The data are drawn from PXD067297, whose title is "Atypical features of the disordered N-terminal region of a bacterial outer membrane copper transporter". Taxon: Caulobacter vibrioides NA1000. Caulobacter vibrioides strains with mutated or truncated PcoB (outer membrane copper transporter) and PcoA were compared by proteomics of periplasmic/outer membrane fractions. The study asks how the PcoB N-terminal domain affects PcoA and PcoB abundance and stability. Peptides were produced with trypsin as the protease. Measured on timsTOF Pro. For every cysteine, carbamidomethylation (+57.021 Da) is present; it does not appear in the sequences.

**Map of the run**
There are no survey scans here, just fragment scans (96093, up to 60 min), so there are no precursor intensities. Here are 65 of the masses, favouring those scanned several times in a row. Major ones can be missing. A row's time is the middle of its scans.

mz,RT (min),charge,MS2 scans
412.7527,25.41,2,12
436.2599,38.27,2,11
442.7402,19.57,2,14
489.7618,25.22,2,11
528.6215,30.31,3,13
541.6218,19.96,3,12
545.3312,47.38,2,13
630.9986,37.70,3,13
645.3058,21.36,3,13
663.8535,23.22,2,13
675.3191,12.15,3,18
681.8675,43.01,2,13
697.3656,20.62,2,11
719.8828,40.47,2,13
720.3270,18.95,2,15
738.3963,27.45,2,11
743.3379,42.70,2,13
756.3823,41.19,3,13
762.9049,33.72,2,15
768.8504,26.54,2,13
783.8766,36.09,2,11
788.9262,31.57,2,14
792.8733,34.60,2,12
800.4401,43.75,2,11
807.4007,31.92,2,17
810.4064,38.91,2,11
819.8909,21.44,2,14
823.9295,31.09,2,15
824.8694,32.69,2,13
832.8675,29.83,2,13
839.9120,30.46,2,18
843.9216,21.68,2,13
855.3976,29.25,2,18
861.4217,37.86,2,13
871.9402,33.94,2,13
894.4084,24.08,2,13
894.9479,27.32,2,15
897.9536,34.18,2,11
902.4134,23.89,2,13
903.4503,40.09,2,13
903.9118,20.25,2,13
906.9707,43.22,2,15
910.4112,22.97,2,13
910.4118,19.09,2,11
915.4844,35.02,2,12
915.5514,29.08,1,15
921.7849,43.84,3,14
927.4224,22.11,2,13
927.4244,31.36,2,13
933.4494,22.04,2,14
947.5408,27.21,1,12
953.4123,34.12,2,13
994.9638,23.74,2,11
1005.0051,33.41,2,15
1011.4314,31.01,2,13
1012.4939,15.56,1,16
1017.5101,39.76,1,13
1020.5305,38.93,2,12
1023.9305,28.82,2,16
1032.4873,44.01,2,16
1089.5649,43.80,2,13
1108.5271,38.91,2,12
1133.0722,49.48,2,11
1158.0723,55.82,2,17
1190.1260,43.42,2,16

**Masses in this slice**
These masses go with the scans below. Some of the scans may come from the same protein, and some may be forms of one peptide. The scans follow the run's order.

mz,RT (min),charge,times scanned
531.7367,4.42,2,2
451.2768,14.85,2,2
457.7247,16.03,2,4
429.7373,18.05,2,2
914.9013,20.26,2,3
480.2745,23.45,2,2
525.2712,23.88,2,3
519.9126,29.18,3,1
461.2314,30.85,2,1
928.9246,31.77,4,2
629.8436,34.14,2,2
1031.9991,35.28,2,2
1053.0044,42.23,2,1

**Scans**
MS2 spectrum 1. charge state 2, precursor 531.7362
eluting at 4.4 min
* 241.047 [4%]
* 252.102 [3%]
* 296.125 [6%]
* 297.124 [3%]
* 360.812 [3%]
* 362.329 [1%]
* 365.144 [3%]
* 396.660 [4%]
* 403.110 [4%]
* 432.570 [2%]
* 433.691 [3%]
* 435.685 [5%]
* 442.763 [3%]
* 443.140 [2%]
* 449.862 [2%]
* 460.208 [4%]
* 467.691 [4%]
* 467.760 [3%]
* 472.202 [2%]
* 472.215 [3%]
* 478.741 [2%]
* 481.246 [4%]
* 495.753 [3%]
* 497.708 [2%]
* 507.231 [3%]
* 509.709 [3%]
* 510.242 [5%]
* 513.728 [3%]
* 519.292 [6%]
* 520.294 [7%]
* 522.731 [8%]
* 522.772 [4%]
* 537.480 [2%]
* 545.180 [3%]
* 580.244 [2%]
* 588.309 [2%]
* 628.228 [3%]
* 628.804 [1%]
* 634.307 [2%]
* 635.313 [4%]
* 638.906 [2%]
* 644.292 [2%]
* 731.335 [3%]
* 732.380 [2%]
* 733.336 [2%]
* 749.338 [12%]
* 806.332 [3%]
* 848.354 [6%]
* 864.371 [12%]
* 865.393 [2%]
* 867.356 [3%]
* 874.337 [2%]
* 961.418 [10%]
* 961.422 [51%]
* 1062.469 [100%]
Peak labels:
519.292  y4
634.307  y5 +D
749.338  y6 +D
864.371  y7 +D
961.422  y8 +P
731.335  y6-H2O
472.215  y8-H2O++
296.125  b3-H2O
522.731  precursor-H2O++
1062.469  precursor
443.140  PDDD internal
Top hit: TPDDDTRDK
Est. probability: 99%

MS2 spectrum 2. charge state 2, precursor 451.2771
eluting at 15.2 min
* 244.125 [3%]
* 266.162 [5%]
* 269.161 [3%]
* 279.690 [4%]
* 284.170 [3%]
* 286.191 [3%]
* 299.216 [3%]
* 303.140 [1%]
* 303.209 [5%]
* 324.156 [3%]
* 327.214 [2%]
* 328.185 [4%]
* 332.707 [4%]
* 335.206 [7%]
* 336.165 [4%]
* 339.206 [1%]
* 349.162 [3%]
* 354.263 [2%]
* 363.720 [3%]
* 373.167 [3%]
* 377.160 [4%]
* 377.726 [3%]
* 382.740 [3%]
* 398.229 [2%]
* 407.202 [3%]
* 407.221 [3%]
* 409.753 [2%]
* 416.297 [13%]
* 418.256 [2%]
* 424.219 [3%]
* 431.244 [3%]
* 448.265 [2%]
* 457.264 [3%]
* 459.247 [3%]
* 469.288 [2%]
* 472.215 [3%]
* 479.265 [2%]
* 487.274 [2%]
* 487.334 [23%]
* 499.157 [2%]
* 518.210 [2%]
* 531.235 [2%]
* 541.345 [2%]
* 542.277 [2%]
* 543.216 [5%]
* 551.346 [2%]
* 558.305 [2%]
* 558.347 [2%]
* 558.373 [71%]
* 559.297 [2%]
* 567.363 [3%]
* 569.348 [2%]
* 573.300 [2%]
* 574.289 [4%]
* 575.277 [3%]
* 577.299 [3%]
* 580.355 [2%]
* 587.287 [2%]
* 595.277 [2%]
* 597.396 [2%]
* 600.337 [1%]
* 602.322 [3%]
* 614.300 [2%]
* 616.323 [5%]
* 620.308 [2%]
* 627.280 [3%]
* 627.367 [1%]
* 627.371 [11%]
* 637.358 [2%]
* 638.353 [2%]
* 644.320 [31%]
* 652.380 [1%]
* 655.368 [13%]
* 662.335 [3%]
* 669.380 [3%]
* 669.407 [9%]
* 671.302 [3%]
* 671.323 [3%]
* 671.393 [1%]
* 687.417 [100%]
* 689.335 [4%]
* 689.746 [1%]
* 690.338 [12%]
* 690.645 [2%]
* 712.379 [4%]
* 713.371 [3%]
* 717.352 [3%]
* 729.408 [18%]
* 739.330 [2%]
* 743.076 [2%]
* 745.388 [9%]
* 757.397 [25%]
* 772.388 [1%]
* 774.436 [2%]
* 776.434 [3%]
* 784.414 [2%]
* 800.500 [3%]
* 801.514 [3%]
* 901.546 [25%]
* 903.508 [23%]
Peak labels:
303.209  y2 +KR
416.297  y3 +I
487.334  y4 +A
558.373  y5 +A
279.690  y5++
687.417  y6 +E
800.500  y7 +I
286.191  y2-NH3
541.345  y5-NH3
669.407  y6-H2O
335.206  y6-H2O++
901.546  precursor
Top hit: TIEAAIKR
Est. probability: 99%
Apparently also in the isolation window: RVAEMGLK, charge 2, m/z 452.26; its peaks: b3 327.214, y5 577.299, b6 644.320, b7 757.397

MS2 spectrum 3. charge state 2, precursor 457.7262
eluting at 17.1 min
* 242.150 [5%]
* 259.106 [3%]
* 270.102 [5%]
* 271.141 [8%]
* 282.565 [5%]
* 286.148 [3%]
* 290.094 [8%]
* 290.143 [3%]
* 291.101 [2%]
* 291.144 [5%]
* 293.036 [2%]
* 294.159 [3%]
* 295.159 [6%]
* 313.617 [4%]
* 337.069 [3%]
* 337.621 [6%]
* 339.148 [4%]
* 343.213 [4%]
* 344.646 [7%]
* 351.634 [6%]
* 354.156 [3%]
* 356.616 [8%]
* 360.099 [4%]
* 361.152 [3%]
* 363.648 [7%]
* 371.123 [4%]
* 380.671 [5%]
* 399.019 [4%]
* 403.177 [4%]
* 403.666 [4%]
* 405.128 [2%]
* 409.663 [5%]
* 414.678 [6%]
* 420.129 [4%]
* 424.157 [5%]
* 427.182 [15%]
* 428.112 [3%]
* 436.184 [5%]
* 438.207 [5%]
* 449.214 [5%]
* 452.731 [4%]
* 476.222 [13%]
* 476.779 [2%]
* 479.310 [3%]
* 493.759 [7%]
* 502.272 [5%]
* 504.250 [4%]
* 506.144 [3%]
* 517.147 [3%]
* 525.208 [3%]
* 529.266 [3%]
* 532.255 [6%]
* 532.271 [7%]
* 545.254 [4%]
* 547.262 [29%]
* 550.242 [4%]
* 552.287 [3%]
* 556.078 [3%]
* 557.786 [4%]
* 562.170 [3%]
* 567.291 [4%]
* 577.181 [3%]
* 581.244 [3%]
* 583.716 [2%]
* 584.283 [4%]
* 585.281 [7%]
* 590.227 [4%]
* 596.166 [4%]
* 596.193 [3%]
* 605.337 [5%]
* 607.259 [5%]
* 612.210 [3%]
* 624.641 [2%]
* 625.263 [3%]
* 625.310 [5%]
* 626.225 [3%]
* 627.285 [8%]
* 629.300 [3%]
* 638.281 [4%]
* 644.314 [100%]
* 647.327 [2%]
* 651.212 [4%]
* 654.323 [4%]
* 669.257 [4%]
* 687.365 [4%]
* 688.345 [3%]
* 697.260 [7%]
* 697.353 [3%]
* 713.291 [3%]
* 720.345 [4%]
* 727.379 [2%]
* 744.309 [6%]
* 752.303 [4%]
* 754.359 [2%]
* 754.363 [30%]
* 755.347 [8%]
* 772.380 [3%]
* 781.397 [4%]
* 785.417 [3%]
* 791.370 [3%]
Peak labels:
290.143  y2 +DR
476.222  y3 +W
547.262  y4 +A
644.314  y5 +P
772.380  y6 +Q
271.141  b3 +AAQ
625.310  b6 +PAW
627.285  y5-NH3
754.363  y6-H2O
755.347  y6-NH3
449.214  precursor-NH3++
Top hit: AAQPAWDR
Est. probability: 99%

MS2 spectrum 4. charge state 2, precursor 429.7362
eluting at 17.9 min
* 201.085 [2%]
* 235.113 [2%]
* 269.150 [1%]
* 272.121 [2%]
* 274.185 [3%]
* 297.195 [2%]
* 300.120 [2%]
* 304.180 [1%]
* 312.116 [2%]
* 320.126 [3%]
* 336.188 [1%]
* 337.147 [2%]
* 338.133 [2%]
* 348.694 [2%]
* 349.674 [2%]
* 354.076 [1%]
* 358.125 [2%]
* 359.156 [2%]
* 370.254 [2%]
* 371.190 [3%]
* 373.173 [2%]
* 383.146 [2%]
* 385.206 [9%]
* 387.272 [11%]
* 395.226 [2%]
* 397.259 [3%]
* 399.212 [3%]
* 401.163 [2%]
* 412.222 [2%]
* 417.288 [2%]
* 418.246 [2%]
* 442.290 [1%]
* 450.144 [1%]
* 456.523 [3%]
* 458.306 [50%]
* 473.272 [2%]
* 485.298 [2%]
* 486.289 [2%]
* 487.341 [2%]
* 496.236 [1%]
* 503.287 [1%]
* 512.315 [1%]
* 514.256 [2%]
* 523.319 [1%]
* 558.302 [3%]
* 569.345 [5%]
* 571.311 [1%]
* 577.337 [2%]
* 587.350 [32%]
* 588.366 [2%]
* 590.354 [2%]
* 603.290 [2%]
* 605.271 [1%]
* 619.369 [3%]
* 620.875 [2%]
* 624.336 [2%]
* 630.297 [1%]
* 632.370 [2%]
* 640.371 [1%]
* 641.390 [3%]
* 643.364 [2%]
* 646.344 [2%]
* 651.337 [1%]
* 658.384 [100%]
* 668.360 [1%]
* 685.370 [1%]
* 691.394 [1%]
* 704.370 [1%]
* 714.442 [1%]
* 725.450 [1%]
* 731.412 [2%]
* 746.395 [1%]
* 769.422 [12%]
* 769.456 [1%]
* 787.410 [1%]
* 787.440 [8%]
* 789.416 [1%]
Peak labels:
274.185  y2 +VR
387.272  y3 +L
458.306  y4 +A
587.350  y5 +E
658.384  y6 +A
787.440  y7 +E
201.085  b2 +AE
272.121  b3 +A
401.163  b4 +E
569.345  y5-H2O
640.371  y6-H2O
769.422  y7-H2O
385.206  y7-H2O++
383.146  b4-H2O
373.173  a4
Top hit: AEAEALVR
Est. probability: 99%

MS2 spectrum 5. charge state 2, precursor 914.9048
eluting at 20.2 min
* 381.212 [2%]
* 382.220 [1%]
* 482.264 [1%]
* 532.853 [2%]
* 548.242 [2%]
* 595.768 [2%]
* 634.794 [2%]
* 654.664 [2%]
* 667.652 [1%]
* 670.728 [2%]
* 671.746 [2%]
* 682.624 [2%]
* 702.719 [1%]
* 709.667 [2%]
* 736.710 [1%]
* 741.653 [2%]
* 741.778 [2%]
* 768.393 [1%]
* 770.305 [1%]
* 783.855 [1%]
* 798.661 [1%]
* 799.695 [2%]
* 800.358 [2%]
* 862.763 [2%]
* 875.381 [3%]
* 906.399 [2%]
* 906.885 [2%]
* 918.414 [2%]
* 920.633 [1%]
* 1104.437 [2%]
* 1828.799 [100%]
Peak labels: -
Top hit: no confident match

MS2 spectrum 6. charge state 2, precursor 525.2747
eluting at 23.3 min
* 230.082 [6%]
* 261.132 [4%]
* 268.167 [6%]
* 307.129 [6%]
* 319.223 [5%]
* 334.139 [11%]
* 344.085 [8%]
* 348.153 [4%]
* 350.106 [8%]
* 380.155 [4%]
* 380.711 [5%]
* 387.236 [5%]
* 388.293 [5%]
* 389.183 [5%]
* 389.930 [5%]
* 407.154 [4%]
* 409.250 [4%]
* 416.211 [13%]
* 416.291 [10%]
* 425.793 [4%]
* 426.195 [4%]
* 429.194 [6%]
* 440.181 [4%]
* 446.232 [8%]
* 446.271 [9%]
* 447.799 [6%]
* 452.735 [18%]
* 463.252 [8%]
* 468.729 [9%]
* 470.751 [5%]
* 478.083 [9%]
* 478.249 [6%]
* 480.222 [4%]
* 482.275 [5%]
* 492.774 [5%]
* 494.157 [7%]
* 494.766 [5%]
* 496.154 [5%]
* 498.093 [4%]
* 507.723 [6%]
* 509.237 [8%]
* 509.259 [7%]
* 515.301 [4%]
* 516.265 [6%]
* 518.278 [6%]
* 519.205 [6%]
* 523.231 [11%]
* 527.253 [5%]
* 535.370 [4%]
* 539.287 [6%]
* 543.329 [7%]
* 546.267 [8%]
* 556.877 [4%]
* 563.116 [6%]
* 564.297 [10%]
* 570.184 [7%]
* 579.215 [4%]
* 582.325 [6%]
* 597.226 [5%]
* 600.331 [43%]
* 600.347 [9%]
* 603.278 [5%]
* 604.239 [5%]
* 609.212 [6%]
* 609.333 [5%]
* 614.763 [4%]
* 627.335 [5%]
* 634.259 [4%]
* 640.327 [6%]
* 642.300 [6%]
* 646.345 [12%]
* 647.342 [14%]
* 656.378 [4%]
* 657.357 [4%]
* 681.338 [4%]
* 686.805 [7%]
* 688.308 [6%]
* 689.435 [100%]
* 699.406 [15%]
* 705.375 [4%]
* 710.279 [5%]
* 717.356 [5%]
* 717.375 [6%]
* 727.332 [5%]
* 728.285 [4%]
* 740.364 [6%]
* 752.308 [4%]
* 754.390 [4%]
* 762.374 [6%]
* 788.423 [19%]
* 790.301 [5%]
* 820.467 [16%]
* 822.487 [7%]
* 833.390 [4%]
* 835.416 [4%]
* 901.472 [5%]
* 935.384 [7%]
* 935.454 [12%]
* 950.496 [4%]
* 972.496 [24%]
Peak labels:
388.293  y3 +IKK
535.370  y4 +F
689.435  y6 +PG
820.467  y7 +M
344.085  b3-NH3
516.265  precursor-H2O++
Top hit: NDMPGFIKK
Est. probability: 90%

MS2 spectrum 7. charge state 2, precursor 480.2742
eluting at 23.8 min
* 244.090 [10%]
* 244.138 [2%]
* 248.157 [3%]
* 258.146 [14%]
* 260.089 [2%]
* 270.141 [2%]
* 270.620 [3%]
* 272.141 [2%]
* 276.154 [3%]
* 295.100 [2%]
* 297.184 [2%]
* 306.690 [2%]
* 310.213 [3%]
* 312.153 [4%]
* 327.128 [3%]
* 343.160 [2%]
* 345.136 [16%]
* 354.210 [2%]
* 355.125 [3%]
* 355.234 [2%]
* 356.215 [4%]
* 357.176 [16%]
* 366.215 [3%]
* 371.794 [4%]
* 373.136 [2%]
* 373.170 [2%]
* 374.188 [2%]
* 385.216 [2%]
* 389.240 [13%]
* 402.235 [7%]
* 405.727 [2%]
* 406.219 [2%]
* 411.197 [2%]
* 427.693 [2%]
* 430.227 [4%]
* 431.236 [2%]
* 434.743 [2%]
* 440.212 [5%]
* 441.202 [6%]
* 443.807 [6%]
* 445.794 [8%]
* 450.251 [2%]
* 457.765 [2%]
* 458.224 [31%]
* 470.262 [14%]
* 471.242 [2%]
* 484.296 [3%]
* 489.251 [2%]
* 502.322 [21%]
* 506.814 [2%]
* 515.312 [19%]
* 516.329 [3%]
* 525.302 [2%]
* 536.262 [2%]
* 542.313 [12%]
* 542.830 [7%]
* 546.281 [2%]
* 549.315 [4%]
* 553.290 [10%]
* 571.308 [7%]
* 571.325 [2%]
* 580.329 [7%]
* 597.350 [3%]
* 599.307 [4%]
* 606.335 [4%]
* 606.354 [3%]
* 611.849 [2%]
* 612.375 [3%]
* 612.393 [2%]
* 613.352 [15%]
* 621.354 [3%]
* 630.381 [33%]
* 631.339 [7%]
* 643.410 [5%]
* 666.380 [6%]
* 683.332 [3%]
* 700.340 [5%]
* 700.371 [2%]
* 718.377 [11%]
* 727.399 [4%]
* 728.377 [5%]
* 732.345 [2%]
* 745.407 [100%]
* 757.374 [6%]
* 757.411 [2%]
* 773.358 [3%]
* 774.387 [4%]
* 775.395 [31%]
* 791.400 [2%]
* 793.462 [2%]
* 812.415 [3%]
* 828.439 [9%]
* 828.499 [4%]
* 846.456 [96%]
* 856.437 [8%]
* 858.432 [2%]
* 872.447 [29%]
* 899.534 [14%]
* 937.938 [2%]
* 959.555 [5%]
Peak labels:
276.154  y2 +EK
389.240  y3 +I
502.322  y4 +L
630.381  y5 +Q
745.407  y6 +D
846.456  y7 +T
458.224  b4
571.308  b5 +L
258.146  y2-H2O
612.375  y5-H2O
613.352  y5-NH3
306.690  y5-H2O++
727.399  y6-H2O
728.377  y6-NH3
828.439  y7-H2O
312.153  b3-H2O
440.212  b4-H2O
441.202  b4-NH3
666.380  b6-H2O
430.227  a4
244.090  DQ internal
355.234  QLI internal
356.215  LIE internal
357.176  DQL internal
470.262  DQLI internal
Top hit: LTDQLIEK
Est. probability: 99%

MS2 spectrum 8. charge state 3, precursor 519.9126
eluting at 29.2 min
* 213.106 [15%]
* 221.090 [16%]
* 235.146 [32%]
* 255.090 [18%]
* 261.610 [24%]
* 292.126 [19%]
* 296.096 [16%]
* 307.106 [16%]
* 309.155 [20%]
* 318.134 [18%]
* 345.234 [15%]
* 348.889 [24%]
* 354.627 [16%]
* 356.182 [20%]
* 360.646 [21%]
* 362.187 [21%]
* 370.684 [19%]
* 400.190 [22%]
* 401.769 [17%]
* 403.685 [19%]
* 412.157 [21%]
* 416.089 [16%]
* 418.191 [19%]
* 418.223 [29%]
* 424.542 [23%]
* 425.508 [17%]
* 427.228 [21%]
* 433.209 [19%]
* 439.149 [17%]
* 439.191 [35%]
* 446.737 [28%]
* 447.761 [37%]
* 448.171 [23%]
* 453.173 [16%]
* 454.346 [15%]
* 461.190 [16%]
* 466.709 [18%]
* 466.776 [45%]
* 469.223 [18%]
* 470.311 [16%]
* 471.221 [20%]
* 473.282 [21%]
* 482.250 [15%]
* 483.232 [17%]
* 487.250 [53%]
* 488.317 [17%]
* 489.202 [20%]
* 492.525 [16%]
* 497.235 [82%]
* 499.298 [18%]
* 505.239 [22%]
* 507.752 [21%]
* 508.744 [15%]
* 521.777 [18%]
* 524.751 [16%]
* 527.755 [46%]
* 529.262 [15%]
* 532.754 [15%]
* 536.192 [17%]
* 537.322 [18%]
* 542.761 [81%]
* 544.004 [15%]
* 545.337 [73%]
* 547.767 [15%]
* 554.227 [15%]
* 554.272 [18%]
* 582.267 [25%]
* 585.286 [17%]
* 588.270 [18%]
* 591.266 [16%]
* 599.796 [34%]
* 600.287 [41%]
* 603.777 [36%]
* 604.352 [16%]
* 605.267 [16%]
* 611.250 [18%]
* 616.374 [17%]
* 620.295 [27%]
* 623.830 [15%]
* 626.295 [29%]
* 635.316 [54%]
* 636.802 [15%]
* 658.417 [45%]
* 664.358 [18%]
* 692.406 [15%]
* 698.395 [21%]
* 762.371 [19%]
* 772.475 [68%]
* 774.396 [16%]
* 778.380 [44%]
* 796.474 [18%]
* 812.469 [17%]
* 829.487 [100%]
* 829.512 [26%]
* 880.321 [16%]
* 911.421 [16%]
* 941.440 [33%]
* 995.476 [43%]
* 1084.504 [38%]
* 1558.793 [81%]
Peak labels: -
Top hit: no peptide assigned

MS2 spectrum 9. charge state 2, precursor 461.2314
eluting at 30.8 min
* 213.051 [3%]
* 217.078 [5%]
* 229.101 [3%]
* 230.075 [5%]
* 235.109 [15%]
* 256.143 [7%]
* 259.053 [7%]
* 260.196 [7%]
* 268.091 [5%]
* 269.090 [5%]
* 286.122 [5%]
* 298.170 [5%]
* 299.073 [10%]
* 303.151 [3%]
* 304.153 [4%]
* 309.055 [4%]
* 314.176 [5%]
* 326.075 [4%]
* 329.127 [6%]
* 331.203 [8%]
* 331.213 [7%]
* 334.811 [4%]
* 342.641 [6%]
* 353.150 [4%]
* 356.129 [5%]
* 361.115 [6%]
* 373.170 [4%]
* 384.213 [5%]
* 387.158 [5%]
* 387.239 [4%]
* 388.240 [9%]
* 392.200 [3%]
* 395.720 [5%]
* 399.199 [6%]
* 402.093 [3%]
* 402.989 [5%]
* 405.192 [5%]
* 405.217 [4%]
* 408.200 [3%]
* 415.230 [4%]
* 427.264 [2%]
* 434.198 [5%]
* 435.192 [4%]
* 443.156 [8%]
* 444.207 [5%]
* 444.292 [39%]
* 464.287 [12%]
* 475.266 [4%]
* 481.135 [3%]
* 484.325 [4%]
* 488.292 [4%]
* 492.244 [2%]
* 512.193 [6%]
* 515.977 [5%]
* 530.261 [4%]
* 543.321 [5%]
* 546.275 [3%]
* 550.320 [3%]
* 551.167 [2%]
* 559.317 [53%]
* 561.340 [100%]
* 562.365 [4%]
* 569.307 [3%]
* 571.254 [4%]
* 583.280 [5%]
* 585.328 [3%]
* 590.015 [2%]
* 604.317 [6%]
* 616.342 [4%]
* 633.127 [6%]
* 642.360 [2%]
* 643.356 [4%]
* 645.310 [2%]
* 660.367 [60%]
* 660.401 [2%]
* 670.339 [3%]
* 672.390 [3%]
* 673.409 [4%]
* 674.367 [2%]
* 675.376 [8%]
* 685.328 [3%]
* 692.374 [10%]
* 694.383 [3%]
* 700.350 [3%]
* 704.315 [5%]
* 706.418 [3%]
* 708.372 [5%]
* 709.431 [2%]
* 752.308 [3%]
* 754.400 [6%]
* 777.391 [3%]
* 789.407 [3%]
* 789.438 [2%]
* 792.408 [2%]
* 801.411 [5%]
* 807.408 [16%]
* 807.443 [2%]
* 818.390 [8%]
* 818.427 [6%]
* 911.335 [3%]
Peak labels:
260.196  y2 +IK
464.287  y4 +GF
561.340  y5 +P
692.374  y6 +M
807.408  y7 +D
230.075  b2 +ND
361.115  b3 +M
789.407  y7-H2O
213.051  b2-NH3
286.122  MPG internal
415.230  PGFI internal
Top hit: NDMPGFIK
Est. probability: 98%

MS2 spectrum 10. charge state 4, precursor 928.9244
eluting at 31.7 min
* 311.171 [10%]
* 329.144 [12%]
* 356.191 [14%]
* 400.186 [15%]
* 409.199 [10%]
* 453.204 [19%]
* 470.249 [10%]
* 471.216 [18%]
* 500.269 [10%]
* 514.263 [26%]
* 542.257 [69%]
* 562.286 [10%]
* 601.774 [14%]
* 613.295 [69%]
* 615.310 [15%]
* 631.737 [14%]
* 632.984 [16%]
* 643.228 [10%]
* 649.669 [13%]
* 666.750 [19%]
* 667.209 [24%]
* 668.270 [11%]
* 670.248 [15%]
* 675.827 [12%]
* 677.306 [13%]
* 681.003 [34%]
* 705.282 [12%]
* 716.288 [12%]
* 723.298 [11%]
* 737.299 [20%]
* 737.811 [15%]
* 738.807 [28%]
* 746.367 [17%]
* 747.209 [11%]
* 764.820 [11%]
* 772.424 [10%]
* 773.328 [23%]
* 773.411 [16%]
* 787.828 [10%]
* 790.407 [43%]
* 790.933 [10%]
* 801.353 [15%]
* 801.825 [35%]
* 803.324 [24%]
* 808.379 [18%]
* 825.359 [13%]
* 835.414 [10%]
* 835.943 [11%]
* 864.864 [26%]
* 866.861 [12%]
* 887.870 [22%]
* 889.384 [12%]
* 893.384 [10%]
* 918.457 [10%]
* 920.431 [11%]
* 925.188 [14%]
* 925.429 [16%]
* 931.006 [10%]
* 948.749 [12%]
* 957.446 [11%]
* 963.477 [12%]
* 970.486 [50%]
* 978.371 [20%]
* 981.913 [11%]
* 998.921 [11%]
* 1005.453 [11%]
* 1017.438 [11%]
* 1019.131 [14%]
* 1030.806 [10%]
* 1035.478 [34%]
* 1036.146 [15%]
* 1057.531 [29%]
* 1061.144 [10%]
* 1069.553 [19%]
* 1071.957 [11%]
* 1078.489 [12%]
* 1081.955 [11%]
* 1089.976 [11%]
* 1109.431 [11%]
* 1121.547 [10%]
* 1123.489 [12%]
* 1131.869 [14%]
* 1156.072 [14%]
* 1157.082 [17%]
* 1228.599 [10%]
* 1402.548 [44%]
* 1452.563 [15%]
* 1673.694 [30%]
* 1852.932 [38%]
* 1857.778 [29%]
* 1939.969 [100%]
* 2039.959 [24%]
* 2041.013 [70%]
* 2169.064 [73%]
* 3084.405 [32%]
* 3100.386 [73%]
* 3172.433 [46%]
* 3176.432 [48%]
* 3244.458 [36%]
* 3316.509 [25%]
Peak labels: -
Top hit: no peptide assigned

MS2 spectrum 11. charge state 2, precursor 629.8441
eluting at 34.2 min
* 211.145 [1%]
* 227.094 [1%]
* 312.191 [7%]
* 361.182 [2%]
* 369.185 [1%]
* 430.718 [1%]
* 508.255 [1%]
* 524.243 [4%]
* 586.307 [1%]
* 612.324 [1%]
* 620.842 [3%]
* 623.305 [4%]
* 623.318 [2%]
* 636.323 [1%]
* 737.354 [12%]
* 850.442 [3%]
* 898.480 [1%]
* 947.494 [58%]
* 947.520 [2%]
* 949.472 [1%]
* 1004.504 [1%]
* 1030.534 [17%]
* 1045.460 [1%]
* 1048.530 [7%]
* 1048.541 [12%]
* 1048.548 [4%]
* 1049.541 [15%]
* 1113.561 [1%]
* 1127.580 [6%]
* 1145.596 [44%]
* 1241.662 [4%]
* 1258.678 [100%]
Peak labels:
361.182  y3 +GER
524.243  y4 +Y
623.318  y5 +V
737.354  y6 +N
369.185  y6++
850.442  y7 +I
947.494  y8 +P
1048.541  y9 +T
1145.596  y10 +P
211.145  b2 +IP
312.191  b3 +T
1030.534  y9-H2O
1127.580  y10-H2O
620.842  precursor-H2O++
1258.678  precursor
1049.541  y9 iso1
Top hit: IPTPINVYGER
Est. probability: 99%

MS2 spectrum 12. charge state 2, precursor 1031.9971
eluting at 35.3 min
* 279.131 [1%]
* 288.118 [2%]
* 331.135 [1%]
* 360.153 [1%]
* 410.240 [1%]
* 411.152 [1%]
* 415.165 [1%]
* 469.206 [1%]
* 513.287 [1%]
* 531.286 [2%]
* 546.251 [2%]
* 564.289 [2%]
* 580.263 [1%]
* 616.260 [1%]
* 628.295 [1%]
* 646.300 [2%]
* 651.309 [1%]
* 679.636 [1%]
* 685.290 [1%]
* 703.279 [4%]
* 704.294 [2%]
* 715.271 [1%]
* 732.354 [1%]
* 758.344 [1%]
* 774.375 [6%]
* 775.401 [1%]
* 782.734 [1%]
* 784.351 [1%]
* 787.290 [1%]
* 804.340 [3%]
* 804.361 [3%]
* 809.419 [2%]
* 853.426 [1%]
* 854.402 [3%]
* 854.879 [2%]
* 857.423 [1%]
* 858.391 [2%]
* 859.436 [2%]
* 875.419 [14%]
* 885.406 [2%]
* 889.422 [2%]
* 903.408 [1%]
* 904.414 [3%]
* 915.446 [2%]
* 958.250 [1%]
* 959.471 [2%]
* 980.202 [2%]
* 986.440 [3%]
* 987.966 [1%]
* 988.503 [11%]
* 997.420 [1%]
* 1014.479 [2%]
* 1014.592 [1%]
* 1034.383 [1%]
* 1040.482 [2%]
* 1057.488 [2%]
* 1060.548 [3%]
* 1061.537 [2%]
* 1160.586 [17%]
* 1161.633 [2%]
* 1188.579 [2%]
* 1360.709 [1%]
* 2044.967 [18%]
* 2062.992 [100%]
Peak labels:
531.286  y4
774.375  y6 +QD
875.419  y7 +T
988.503  y8 +L
1160.586  y10 +TA
1360.709  y12 +TV
809.419  y14++ +QE
288.118  b3 +TDA
703.279  b7
804.340  b8 +T
903.408  b9 +V
1188.579  b12 +TAL
513.287  y4-H2O
628.295  y5-H2O
857.423  y7-H2O
858.391  y7-NH3
915.446  y17-NH3++
685.290  b7-H2O
885.406  b9-H2O
986.440  b10-H2O
1057.488  b11-H2O
2062.992  precursor
Top hit: TDAASQETVTALTQDELNR
Est. probability: 99%

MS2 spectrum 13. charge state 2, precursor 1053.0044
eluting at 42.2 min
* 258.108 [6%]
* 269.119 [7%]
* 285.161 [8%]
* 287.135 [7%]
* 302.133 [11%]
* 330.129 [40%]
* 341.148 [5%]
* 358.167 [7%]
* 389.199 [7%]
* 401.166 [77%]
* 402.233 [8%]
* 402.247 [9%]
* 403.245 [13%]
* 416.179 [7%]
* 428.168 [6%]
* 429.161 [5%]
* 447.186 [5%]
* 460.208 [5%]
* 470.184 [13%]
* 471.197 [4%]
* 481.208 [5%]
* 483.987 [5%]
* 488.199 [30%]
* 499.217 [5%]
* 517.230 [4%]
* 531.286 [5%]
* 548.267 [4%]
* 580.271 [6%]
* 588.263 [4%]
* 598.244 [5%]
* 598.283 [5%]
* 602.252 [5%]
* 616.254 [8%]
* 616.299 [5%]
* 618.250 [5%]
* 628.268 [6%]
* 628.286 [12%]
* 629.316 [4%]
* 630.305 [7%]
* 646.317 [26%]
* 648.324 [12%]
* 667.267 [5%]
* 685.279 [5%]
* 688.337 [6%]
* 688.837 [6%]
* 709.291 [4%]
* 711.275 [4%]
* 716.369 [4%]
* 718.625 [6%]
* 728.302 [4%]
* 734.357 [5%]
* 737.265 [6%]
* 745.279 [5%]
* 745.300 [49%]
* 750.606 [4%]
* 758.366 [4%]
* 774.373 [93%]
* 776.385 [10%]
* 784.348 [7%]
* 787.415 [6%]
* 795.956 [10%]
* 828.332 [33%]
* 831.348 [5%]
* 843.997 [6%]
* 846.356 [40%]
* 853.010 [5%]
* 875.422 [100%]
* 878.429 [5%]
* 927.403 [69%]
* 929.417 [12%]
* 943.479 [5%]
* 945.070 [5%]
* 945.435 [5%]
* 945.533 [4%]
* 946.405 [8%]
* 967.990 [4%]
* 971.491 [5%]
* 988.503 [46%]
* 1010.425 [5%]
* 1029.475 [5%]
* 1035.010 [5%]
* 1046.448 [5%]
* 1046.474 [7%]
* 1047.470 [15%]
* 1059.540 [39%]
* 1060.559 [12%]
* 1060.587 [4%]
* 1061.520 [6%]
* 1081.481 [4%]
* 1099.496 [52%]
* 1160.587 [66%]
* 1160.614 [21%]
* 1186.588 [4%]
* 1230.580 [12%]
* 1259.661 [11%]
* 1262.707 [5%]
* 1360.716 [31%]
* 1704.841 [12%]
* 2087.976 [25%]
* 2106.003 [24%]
Against scan 12, this peptide measures about 42.01 Da heavier. The peaks in common include that scan's y4, y6, y7, y8, y10 and y12. Shifted by that mass: that scan's b3 to 330.129, b7 to 745.300, b8 to 846.356, b12 to 1230.580.
Peak labels:
402.247  y3 +LNR
531.286  y4 +E
646.317  y5 +D
774.373  y6 +Q
875.422  y7 +T
988.503  y8 +L
1059.540  y9 +A
1160.587  y10 +T
1259.661  y11 +V
1360.716  y12 +T
1704.841  y15 +SQE
330.129  b3 +[Acetyl]-TDA
401.166  b4 +A
488.199  b5 +S
616.254  b6 +Q
745.300  b7 +E
846.356  b8 +T
1046.474  b10 +VT
1230.580  b12 +AL
971.491  y8-NH3
470.184  b5-H2O
598.244  b6-H2O
828.332  b8-H2O
927.403  b9-H2O
1099.496  b11-H2O
302.133  a3
588.263  a6
258.108  QE internal
287.135  ASQ internal
416.179  ASQE internal
Top hit: [Acetyl]-TDAASQETVTALTQDELNR
Est. probability: 99%

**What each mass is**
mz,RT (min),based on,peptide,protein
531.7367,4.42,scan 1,TPDDDTRDK,putA
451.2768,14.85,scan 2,TIEAAIKR,putA
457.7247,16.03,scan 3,AAQPAWDR,putA
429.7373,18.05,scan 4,AEAEALVR,putA
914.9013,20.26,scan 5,no label,-
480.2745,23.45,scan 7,LTDQLIEK,FeS assembly SUF system protein (A0A0H3C9H0)
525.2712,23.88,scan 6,NDMPGFIKK,putA
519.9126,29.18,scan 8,no label,-
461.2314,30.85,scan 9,NDMPGFIK,putA
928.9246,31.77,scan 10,no label,-
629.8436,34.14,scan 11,IPTPINVYGER,putA
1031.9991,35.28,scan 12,TDAASQETVTALTQDELNR,FeS assembly SUF system protein (A0A0H3C9H0)
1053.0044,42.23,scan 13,[Acetyl]-TDAASQETVTALTQDELNR,FeS assembly SUF system protein (A0A0H3C9H0)

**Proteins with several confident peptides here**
- Scans 1, 2, 3, 4, 6, 9 and 11: 7 peptides of Bifunctional protein PutA (putA, A0A0H3C5Q1). These scans cover residues 38-45, 84-92, 137-145, 175-182, 500-510 and 589-596 of its 1029 residues.
- Scans 7, 12 and 13: 2 peptides of FeS assembly SUF system protein (CCNA_01935, A0A0H3C9H0). These scans cover residues 2-28 of its 118 residues.